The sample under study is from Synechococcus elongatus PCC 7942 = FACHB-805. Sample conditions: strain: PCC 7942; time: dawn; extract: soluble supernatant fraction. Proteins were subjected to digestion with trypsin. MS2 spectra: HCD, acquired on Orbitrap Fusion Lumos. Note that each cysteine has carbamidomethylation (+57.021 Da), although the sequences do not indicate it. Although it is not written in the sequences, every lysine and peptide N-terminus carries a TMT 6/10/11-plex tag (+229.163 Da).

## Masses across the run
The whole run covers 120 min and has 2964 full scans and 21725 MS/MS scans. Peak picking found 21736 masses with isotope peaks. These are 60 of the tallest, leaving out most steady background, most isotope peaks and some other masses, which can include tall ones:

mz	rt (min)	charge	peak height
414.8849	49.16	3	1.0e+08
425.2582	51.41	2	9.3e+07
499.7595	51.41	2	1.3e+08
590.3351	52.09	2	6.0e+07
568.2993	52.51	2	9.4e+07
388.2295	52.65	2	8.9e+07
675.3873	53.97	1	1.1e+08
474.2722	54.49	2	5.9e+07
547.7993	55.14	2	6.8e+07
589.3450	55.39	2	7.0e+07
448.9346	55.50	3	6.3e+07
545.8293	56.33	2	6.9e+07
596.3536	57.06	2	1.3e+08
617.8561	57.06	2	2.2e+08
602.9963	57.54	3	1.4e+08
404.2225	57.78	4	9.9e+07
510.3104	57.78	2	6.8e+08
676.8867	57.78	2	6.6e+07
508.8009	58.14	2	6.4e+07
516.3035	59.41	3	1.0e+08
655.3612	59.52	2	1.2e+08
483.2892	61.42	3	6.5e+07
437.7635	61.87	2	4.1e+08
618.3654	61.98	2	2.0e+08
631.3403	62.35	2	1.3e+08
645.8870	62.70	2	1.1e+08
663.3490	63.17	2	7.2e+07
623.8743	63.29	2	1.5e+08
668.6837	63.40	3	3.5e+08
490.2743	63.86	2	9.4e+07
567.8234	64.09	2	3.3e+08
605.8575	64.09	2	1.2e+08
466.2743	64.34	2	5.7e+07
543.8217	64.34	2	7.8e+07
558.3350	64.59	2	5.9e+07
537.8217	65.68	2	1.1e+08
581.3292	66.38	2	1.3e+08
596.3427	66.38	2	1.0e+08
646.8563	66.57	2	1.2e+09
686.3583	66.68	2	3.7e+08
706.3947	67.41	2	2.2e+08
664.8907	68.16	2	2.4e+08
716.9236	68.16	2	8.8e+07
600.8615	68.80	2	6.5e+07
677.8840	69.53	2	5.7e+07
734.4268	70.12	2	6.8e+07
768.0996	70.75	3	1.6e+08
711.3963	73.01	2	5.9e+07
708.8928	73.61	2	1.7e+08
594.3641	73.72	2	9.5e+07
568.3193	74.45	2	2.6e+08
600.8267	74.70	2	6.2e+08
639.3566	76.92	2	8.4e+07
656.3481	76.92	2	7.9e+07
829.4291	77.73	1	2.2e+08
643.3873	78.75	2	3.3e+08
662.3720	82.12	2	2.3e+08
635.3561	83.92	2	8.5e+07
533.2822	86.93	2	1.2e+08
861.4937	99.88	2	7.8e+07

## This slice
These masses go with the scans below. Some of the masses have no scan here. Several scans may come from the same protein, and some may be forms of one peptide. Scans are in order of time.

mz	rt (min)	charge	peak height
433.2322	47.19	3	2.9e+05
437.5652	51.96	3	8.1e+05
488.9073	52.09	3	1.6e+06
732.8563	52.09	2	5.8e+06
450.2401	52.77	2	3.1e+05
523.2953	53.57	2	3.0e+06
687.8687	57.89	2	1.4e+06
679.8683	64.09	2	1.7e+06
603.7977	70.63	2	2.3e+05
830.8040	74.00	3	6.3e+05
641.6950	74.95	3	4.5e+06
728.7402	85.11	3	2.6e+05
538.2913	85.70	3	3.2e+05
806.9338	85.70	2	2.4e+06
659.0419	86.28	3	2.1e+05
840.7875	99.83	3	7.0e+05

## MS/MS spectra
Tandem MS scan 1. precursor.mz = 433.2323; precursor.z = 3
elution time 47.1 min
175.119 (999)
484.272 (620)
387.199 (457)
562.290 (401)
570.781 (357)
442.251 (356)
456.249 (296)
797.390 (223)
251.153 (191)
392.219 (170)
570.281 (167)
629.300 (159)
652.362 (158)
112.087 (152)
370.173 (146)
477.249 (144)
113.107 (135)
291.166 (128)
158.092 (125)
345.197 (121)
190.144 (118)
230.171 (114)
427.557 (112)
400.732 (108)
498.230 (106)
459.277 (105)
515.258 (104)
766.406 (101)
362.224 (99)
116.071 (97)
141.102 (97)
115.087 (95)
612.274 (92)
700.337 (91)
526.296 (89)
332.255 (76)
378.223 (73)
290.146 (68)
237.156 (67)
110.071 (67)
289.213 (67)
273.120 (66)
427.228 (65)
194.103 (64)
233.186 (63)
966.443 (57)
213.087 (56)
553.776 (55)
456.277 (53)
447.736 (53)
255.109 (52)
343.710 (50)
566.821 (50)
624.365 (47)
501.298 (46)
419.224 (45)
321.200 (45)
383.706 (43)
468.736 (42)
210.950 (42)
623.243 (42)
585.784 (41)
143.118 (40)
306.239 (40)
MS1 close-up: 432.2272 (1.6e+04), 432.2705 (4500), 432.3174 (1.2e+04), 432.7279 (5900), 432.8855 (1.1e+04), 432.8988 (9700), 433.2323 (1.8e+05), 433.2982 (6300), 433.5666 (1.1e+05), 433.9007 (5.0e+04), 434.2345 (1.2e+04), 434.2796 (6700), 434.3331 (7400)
Annotated peaks: 112.087 R-NH3 immonium, 158.092 y1-NH3, 175.119 y1, 194.103 y3 2+, 213.087 int(PD), 230.171 whole tag, 251.153 b2 2+, 273.120 y2-NH3, 290.146 y2, 291.166 b3-NH3 2+, 345.197 b1, 370.173 y3-NH3, 383.706 b5-NH3 2+, 387.199 y3, 392.219 b5 2+, 427.228 precursor-H2O 3+, 427.557 precursor-NH3 3+, 447.736 b6-NH3 2+, 456.249 b6 2+, 468.736 y8-NH3 2+, 477.249 y8 2+, 484.272 b2-NH3, 498.230 y4-NH3, 501.298 b2, 515.258 y4, 553.776 b8-NH3 2+, 562.290 b8 2+, 612.274 y5-NH3, 629.300 y5, 652.362 b4-NH3, 700.337 y6, 766.406 b5-NH3, 797.390 y7
Leading candidate: DRPANQPDR (99%)
Protein: peptidoglycan lytic exotransglycosylase (Synpcc7942_0392, Q31R95)

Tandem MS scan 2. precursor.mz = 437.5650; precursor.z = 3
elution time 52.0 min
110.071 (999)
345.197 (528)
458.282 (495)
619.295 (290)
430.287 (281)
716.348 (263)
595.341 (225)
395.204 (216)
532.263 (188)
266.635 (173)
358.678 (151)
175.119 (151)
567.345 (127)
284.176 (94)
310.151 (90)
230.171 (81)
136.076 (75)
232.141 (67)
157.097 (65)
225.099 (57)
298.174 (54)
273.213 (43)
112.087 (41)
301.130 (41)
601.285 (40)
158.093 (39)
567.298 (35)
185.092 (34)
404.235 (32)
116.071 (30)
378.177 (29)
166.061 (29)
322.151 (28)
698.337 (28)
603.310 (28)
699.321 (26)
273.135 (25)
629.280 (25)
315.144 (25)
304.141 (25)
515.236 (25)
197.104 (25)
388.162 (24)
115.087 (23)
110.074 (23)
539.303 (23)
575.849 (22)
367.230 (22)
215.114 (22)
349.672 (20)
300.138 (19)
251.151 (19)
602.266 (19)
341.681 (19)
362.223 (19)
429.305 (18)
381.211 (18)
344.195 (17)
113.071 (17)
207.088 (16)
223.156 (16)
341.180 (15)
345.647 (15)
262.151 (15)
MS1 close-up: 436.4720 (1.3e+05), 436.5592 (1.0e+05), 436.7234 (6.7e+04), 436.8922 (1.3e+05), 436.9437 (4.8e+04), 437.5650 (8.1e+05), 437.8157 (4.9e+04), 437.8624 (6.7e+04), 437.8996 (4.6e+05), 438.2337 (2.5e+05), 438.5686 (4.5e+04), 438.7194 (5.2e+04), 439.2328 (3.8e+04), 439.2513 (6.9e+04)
Annotated peaks: 110.071 H immonium, 112.087 R-NH3 immonium, 136.076 Y immonium, 157.097 int(PS-CO), 158.093 y1-NH3, 175.119 y1, 185.092 int(PS), 197.104 int(SH-CO), 207.088 int(SH-H2O), 215.114 y2-NH3, 223.156 int(IH-CO), 225.099 int(SH), 230.171 whole tag, 232.141 y2, 251.151 int(IH), 266.635 y4 2+, 273.135 int(HY-CO), 298.174 b3 2+, 301.130 int(HY), 304.141 int(HPS-H2O), 310.151 y5 2+, 322.151 int(HPS), 345.197 b1, 349.672 y6-H2O 2+, 358.678 y6 2+, 378.177 y3-NH3, 381.211 b5-H2O 2+, 388.162 int(SHY), 395.204 y3, 430.287 a2, 458.282 b2, 515.236 y4-NH3, 532.263 y4, 567.345 a3, 595.341 b3, 601.285 y5-H2O, 602.266 y5-NH3, 619.295 y5, 698.337 y6-H2O, 699.321 y6-NH3, 716.348 y6
Leading candidate: DIHPSHYGR (99%)
Protein: DNA-directed RNA polymerase subunit beta (rpoB, Q31N17)

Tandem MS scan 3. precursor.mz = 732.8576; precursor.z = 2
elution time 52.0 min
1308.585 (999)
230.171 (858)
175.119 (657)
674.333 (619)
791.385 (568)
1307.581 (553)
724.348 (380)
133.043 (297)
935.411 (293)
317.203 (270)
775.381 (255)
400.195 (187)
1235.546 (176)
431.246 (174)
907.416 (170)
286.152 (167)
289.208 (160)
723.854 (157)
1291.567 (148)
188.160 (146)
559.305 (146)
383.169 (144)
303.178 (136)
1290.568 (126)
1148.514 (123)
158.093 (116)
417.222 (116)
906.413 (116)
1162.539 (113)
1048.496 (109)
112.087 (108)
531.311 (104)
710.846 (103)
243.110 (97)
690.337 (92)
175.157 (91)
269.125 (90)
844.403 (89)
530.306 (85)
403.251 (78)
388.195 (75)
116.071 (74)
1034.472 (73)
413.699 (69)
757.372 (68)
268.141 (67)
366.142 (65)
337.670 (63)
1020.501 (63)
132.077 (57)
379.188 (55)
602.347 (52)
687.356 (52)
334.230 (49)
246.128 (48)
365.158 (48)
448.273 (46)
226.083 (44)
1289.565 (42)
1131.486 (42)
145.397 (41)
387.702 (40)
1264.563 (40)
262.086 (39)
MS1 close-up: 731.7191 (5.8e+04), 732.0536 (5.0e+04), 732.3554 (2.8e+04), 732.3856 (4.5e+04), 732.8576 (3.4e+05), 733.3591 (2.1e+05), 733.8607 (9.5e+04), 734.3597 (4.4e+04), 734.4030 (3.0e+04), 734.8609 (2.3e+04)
Annotated peaks: 112.087 R-NH3 immonium, 133.043 C(cam) immonium, 158.093 y1-NH3, 175.119 y1, 230.171 whole tag, 243.110 int(NQ), 262.086 int(TC), 286.152 y2-NH3, 289.208 a1, 303.178 y2, 317.203 b1, 400.195 y3-NH3, 403.251 a2, 417.222 y3, 431.246 b2, 530.306 y4, 531.311 a3, 559.305 b3, 674.333 b4, 690.337 y5, 723.854 precursor-H2O 2+, 724.348 precursor-NH3 2+, 757.372 b5-H2O, 775.381 b5, 791.385 y6, 906.413 y7, 907.416 a6, 935.411 b6, 1020.501 a7, 1034.472 y8, 1048.496 b7, 1131.486 y9-NH3, 1148.514 y9, 1162.539 b8
Leading candidate: SNQDTCLNQR (99%)
Protein: DNA-directed RNA polymerase subunit beta (rpoB, Q31N17)

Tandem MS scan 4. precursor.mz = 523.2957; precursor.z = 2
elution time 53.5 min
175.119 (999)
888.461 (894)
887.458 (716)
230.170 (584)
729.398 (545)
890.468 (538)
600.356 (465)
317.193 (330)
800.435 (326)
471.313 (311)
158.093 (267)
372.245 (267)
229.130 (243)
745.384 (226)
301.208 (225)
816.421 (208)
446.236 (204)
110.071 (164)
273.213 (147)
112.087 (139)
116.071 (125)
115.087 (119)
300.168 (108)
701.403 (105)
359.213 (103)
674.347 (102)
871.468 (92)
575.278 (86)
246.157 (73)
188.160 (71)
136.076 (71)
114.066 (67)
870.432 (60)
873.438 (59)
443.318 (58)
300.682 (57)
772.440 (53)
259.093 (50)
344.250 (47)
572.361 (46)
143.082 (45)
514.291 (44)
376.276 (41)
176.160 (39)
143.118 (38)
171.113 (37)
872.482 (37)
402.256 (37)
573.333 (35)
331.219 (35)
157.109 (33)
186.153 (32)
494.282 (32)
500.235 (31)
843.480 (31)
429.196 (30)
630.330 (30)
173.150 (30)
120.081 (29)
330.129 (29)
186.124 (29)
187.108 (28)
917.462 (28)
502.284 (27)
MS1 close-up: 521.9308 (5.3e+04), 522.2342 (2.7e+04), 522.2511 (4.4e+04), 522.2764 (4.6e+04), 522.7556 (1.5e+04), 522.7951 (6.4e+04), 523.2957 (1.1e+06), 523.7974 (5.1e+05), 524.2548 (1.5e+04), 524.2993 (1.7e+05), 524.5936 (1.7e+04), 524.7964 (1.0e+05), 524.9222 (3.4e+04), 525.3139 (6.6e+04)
Annotated peaks: 112.087 R-NH3 immonium, 115.087 int(AA-CO), 143.082 int(AA), 143.118 int(AV-CO), 157.109 y1-H2O, 158.093 y1-NH3, 171.113 int(AV), 175.119 y1, 229.130 y2-NH3, 230.170 whole tag, 246.157 y2, 259.093 int(EE), 273.213 a1, 300.168 y3-NH3, 301.208 b1, 317.193 y3, 330.129 int(EEA), 344.250 a2, 372.245 b2, 429.196 int(AVEE), 443.318 a3, 446.236 y4, 471.313 b3, 514.291 precursor-H2O 2+, 572.361 a4, 575.278 y5, 600.356 b4, 674.347 y6, 701.403 a5, 729.398 b5, 745.384 y7, 772.440 a6, 800.435 b6, 843.480 a7, 871.468 b7, 872.482 b7 iso1
Leading candidate: AAVEEAAR (99%)
Protein: ATPase (Synpcc7942_0082, Q31S55)

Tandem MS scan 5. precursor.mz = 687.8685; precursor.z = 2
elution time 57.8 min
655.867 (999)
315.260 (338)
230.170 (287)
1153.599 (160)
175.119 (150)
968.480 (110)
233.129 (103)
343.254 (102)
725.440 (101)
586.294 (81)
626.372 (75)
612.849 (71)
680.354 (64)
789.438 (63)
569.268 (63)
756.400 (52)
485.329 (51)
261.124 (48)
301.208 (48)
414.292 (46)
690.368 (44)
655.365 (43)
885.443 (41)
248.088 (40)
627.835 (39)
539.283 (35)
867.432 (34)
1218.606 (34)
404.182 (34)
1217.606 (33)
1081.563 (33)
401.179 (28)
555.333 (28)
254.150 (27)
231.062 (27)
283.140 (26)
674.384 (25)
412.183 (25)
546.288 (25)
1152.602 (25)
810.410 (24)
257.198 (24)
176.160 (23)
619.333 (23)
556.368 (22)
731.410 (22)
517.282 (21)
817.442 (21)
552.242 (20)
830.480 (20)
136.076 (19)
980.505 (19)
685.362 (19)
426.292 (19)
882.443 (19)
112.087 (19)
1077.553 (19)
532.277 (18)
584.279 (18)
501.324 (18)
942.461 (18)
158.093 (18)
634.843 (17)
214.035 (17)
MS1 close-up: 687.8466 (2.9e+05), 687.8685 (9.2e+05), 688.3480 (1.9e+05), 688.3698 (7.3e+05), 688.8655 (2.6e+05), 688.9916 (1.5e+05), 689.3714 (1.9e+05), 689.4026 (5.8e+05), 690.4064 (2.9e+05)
Annotated peaks: 112.087 R-NH3 immonium, 158.093 y1-NH3, 175.119 y1, 230.170 whole tag, 283.140 int(PAN), 315.260 a1, 343.254 b1, 401.179 y3-NH3, 412.183 int(PANE), 426.292 b2-CH4SO, 555.333 b3-CH4SO, 569.268 y5-NH3, 586.294 y5, 619.333 b3, 626.372 b4-CH4SO, 655.867 precursor-CH4SO 2+, 685.362 y6, 690.368 b4, 725.440 b5-CH4SO, 756.400 y7, 789.438 b5, 867.432 y8-H2O, 885.443 y8, 968.480 y9-CH4SO
Leading candidate: IM(+15.99)EAVPANER (99%)
Protein: Metallo-beta-lactamase domain-containing protein (Synpcc7942_0937, Q31PQ2)

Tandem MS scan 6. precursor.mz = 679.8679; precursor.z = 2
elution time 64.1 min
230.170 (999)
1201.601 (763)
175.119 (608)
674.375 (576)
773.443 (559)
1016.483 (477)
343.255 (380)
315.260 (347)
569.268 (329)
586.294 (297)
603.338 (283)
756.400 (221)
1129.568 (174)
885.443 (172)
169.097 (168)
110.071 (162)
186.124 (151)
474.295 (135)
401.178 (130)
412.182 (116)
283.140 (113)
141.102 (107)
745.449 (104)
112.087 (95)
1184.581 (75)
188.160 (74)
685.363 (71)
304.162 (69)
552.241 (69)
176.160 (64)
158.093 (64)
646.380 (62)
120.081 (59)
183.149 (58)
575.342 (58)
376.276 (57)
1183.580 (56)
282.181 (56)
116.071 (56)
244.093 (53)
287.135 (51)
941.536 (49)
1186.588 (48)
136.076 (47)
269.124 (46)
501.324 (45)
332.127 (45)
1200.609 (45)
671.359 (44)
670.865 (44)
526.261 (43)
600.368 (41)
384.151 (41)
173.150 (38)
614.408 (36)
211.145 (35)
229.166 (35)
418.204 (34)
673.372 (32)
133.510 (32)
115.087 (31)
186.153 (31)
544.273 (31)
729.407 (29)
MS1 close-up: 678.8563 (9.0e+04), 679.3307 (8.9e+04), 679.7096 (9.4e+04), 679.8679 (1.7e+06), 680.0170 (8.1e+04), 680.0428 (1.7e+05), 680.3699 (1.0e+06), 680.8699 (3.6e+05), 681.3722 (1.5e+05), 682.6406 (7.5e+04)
Compared with scan 5, the neutral mass is about 16.00 Da lighter. Shared peaks include that scan's b1, y1, y5, y6, y7 and y8. Shifted by that mass: scan 5's b3 to 603.338, b4 to 674.375, b5 to 773.443.
Annotated peaks: 112.087 R-NH3 immonium, 141.102 int(PA-CO), 158.093 y1-NH3, 169.097 int(PA), 175.119 y1, 230.170 whole tag, 244.093 int(NE), 283.140 int(PAN), 287.135 y2-NH3, 304.162 y2, 315.260 a1, 332.127 int(MEA), 343.255 b1, 401.178 y3-NH3, 412.182 int(PANE), 418.204 y3, 474.295 b2, 569.268 y5-NH3, 575.342 a3, 586.294 y5, 603.338 b3, 646.380 a4, 670.865 precursor-H2O 2+, 671.359 precursor-NH3 2+, 674.375 b4, 685.363 y6, 745.449 a5, 756.400 y7, 773.443 b5, 885.443 y8, 941.536 b7, 1016.483 y9
Leading candidate: IMEAVPANER (99%)
Protein: Metallo-beta-lactamase domain-containing protein (Synpcc7942_0937, Q31PQ2)

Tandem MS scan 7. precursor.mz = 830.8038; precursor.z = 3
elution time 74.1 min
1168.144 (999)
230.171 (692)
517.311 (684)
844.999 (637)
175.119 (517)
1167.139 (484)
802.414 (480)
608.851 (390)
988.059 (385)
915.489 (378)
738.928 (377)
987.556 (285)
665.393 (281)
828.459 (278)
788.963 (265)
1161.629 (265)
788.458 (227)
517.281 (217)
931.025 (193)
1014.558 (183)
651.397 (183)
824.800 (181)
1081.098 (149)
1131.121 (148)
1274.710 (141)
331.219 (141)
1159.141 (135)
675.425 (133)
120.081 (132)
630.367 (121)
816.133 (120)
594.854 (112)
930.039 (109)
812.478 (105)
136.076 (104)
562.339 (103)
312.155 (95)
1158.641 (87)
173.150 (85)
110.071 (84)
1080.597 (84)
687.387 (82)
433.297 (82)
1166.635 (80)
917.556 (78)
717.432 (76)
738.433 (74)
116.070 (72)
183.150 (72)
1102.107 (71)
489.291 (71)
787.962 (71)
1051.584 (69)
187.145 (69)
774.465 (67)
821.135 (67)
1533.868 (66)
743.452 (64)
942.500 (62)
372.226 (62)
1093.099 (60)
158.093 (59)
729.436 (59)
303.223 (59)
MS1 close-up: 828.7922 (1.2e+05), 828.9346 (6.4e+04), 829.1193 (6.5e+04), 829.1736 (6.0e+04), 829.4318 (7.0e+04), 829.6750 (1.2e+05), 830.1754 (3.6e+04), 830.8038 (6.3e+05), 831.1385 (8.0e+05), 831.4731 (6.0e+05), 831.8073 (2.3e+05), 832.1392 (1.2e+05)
Annotated peaks: 120.081 F immonium, 158.093 y1-NH3, 175.119 y1, 230.171 whole tag, 303.223 a1, 312.155 int(PVD), 331.219 b1, 372.226 y3-NH3, 489.291 a3, 517.281 b3, 517.311 y4, 608.851 b8 2+, 630.367 b4, 665.393 b9 2+, 687.387 b5, 738.928 b10 2+, 788.458 b11 2+, 788.963 b11 2+ iso1, 802.414 b6, 824.800 precursor-H2O 3+, 828.459 y7, 844.999 y13 2+, 915.489 y8, 930.039 b14 2+, 931.025 y15 2+, 987.556 b15 2+, 988.059 b15 2+ iso1, 1014.558 y9, 1051.584 b16 2+, 1080.597 y18 2+, 1081.098 y18 2+ iso1, 1093.099 b17-H2O 2+, 1102.107 b17 2+, 1158.641 b18 2+, 1159.141 b18 2+ iso1, 1161.629 y10, 1274.710 y11
Leading candidate: TGEIGDGKIFVSPVDQTIR (99%)
Protein: Nitrogen regulatory protein P-II (glnB, P0A3F4)

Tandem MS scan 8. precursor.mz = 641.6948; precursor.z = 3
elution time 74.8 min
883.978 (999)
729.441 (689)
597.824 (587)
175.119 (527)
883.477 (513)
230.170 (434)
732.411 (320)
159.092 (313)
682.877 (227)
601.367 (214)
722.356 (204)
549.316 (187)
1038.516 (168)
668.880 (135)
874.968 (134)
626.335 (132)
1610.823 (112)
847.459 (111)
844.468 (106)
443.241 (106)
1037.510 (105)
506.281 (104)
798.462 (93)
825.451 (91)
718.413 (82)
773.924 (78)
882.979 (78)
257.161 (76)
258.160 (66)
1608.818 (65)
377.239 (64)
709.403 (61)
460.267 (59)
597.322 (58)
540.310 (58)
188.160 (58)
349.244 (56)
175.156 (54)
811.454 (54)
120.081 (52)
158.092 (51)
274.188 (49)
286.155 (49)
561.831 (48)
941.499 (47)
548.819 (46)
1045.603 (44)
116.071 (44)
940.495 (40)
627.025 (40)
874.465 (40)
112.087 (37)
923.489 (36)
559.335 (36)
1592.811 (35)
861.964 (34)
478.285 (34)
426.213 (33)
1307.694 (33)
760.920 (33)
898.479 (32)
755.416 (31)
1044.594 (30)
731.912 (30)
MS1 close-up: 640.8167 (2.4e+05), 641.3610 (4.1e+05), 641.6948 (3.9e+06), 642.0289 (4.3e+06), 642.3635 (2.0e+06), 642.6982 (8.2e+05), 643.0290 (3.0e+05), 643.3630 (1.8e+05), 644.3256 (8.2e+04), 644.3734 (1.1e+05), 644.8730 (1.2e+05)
Annotated peaks: 112.087 R-NH3 immonium, 120.081 F immonium, 158.092 y1-NH3, 159.092 W immonium, 175.119 y1, 230.170 whole tag, 257.161 y2-NH3, 258.160 int(VW-CO), 274.188 y2, 286.155 int(VW), 349.244 a1, 377.239 b1, 443.241 y3-NH3, 460.267 y3, 478.285 a2, 506.281 b2, 540.310 b5 2+, 559.335 y4, 597.824 b6 2+, 601.367 y8 2+, 626.335 b7 2+, 682.877 b8 2+, 709.403 y10 2+, 722.356 b4, 729.441 y6, 732.411 b9 2+, 773.924 y11 2+, 825.451 b10 2+, 844.468 y7
Leading candidate: FETDKN(+0.98)GLVWVR (99%)
Protein: DNA-directed RNA polymerase subunit beta (rpoB, Q31N17)

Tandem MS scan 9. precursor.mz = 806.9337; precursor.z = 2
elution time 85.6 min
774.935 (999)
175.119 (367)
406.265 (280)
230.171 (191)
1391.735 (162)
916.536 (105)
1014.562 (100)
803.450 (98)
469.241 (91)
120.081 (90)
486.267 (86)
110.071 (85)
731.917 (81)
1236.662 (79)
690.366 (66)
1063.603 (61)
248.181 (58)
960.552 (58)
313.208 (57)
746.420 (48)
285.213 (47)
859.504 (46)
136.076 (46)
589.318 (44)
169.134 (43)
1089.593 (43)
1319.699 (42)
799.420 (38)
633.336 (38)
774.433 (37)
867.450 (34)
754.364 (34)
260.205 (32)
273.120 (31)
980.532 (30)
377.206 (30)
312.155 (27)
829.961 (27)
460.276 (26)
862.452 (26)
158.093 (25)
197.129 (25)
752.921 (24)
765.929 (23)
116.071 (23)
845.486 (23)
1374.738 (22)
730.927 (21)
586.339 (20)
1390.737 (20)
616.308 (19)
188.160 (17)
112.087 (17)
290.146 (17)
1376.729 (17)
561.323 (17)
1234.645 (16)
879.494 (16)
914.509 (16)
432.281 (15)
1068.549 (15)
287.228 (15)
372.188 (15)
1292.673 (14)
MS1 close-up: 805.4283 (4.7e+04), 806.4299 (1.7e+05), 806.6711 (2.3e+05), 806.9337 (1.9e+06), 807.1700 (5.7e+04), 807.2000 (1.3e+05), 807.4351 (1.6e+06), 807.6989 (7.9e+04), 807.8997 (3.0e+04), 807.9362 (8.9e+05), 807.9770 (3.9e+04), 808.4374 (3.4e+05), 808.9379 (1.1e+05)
Annotated peaks: 112.087 R-NH3 immonium, 120.081 F immonium, 158.093 y1-NH3, 175.119 y1, 230.171 whole tag, 273.120 y2-NH3, 290.146 y2, 312.155 int(PVD), 372.188 y3-NH3, 377.206 b1, 460.276 b2-CH4SO, 469.241 y4-NH3, 486.267 y4, 589.318 b3-CH4SO, 616.308 y5-NH3, 633.336 y5, 690.366 b4-CH4SO, 746.420 y6, 754.364 b4, 774.935 precursor-CH4SO 2+, 803.450 b5-CH4SO, 859.504 y7, 867.450 b5, 916.536 b6-CH4SO, 960.552 y8, 980.532 b6, 1063.603 b7-CH4SO, 1089.593 y9, 1236.662 y10, 1374.738 b10-CH4SO
Leading candidate: M(+15.99)FETILFPVDR (99%)
Protein: UspA domain-containing protein (Synpcc7942_1115, Q31P74)

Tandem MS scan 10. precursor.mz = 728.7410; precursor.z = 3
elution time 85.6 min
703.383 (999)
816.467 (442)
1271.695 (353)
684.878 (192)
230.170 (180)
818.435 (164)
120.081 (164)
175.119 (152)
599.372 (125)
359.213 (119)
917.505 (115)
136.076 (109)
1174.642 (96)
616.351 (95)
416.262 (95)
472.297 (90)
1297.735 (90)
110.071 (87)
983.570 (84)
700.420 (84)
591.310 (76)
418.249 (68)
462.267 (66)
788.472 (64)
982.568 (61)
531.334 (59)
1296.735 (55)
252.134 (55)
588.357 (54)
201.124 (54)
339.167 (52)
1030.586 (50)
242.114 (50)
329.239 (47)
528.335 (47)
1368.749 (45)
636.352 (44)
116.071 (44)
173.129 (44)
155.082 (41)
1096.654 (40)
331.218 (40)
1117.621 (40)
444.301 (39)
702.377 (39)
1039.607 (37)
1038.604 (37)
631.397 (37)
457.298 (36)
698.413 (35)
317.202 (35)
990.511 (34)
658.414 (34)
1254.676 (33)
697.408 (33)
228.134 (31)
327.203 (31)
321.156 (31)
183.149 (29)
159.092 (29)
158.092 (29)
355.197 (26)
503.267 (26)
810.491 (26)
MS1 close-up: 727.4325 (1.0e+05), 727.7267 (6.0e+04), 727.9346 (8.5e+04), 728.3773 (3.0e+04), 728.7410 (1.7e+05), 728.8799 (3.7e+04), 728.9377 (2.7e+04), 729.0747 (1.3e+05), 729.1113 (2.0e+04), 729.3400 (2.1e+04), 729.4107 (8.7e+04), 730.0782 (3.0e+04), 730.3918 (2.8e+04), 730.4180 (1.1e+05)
Annotated peaks: 155.082 int(PG), 158.092 y1-NH3, 173.129 int(SL-CO), 175.119 y1, 201.124 int(SL), 228.134 int(NL), 230.170 whole tag, 242.114 int(PGS), 252.134 int(PPG), 317.202 b1, 327.203 int(LVN), 339.167 int(PPGS), 355.197 int(PGSL), 418.249 b2, 462.267 y4, 531.334 b3, 588.357 b4, 591.310 y5, 636.352 y12 2+, 684.878 y13 2+, 703.383 b5, 788.472 a6, 816.467 b6, 818.435 y7, 917.505 y8, 1030.586 y9, 1117.621 y10, 1174.642 y11, 1254.676 y12-NH3, 1271.695 y12, 1368.749 y13
Leading candidate: STLGDLPPGSLVNLESSLR (99%)
Protein: Riboflavin synthase (Synpcc7942_1624, Q31MR5)
Probable co-eluting peptide: ELPQILDQLR (2+), giving 416.262 y3, 472.297 b2, 697.408 b4, 810.491 b5, 982.568 y8, 1038.604 b7

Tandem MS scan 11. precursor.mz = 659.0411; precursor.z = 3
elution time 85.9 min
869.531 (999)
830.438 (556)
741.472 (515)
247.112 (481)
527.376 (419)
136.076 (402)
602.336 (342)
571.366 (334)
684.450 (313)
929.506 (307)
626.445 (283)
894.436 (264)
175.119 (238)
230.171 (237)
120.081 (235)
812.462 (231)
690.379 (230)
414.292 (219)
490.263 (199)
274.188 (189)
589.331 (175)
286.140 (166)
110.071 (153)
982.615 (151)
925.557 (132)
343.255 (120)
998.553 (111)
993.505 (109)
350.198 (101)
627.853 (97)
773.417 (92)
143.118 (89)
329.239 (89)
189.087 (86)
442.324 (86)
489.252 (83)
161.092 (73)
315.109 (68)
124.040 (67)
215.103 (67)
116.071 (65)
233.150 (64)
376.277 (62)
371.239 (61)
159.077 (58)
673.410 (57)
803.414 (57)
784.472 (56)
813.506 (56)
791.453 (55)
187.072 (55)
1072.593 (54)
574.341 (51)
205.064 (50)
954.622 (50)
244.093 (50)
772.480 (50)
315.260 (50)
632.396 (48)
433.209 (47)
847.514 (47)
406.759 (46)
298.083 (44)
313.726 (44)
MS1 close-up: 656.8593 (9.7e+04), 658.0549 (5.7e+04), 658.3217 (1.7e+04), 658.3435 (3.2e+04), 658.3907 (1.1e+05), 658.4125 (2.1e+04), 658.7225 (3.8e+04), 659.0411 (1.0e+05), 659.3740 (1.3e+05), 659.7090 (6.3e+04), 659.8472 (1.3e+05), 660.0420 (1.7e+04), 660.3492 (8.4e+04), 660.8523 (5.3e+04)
Annotated peaks: 159.077 int(N(+0.98)A-CO), 175.119 y1, 187.072 int(N(+0.98)A), 205.064 int(GM(+15.99)), 215.103 int(VN(+0.98)), 230.171 whole tag, 244.093 int(N(+0.98)AG), 274.188 y2, 286.140 int(VN(+0.98)A), 315.260 a1, 343.255 b1, 414.292 b2, 490.263 y4, 527.376 b3, 589.331 y5, 626.445 b4, 690.379 y6, 741.472 b5, 773.417 y7-CH4SO, 830.438 y8-CH4SO, 869.531 b7, 894.436 y8, 929.506 y9-CH4SO, 954.622 a8, 982.615 b8, 993.505 y9
Leading candidate: IALVN(+0.98)AGIVGM(+15.99)TVSEVR (99%)
Protein: Nitrogen regulatory protein P-II (glnB, P0A3F4)

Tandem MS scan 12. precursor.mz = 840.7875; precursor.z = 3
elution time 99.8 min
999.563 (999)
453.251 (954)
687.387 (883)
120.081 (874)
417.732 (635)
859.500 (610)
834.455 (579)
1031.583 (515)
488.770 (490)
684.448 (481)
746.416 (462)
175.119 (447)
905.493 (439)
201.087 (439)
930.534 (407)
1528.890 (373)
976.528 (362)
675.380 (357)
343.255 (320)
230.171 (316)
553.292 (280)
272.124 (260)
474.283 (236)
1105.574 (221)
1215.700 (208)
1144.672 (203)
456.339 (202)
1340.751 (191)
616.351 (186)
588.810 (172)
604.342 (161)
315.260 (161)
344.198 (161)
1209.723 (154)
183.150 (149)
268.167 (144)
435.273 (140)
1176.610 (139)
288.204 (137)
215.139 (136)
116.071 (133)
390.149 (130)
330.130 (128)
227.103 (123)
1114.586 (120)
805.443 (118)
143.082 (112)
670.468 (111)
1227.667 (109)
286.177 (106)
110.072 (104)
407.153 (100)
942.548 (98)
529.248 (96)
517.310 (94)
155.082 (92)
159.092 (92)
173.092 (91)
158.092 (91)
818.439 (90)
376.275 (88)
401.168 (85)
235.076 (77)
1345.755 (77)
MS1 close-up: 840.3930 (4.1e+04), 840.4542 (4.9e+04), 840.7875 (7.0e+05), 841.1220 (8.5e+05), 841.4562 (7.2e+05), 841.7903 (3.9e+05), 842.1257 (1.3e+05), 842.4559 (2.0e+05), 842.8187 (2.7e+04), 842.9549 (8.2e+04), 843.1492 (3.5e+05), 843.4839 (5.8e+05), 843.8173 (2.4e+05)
Annotated peaks: 120.081 F immonium, 143.082 int(AA), 155.082 int(TA-H2O), 158.092 y1-NH3, 173.092 int(TA), 175.119 y1, 201.087 int(AE), 215.139 int(LT), 230.171 whole tag, 268.167 int(ALT-H2O), 272.124 int(AAE), 286.177 int(ALT), 288.204 y2, 330.130 int(EAE), 401.168 int(AEAE), 517.310 y4, 604.342 y5, 616.351 b4, 675.380 y6, 687.387 b5, 746.416 y7, 834.455 b6, 859.500 y8, 905.493 b7, 930.534 y9, 976.528 b8, 1031.583 y10, 1105.574 b9, 1144.672 y11, 1176.610 b10, 1215.700 y12
Leading candidate: DSLAAFAAEAEALTAIAASQTIR (99%)
Protein: Fructosamine kinase family protein (Synpcc7942_1985, Q31LQ4)

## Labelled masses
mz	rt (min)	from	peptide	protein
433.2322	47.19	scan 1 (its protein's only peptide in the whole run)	DRPANQPDR	peptidoglycan lytic exotransglycosylase (Q31R95) (rests on one peptide)
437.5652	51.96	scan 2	DIHPSHYGR	rpoB
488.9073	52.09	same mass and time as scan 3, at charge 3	SNQDTCLNQR	rpoB
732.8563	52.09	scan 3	SNQDTCLNQR	rpoB
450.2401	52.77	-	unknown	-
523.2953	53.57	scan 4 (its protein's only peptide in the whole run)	AAVEEAAR	ATPase (Q31S55) (rests on one peptide)
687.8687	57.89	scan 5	IM(+15.99)EAVPANER	Metallo-beta-lactamase domain-containing protein (Q31PQ2)
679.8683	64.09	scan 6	IMEAVPANER	Metallo-beta-lactamase domain-containing protein (Q31PQ2)
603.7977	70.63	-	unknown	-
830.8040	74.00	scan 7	TGEIGDGKIFVSPVDQTIR	glnB
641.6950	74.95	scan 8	FETDKN(+0.98)GLVWVR	rpoB
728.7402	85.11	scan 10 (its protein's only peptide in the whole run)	STLGDLPPGSLVNLESSLR	Riboflavin synthase (Q31MR5) (rests on one peptide)
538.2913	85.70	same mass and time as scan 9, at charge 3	M(+15.99)FETILFPVDR	UspA domain-containing protein (Q31P74)
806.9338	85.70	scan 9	M(+15.99)FETILFPVDR	UspA domain-containing protein (Q31P74)
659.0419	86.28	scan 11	IALVN(+0.98)AGIVGM(+15.99)TVSEVR	glnB
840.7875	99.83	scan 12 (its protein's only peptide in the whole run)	DSLAAFAAEAEALTAIAASQTIR	Fructosamine kinase family protein (Q31LQ4) (rests on one peptide)

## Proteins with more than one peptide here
- Scans 2, 3 and 8: 3 peptides of DNA-directed RNA polymerase subunit beta (rpoB, Q31N17). These scans cover residues 162-173, 410-418 and 615-624 of its 1100 residues.
- Scans 7 and 11: 2 peptides of Nitrogen regulatory protein P-II (glnB, P0A3F4). These scans cover residues 18-34 and 83-101 of its 112 residues.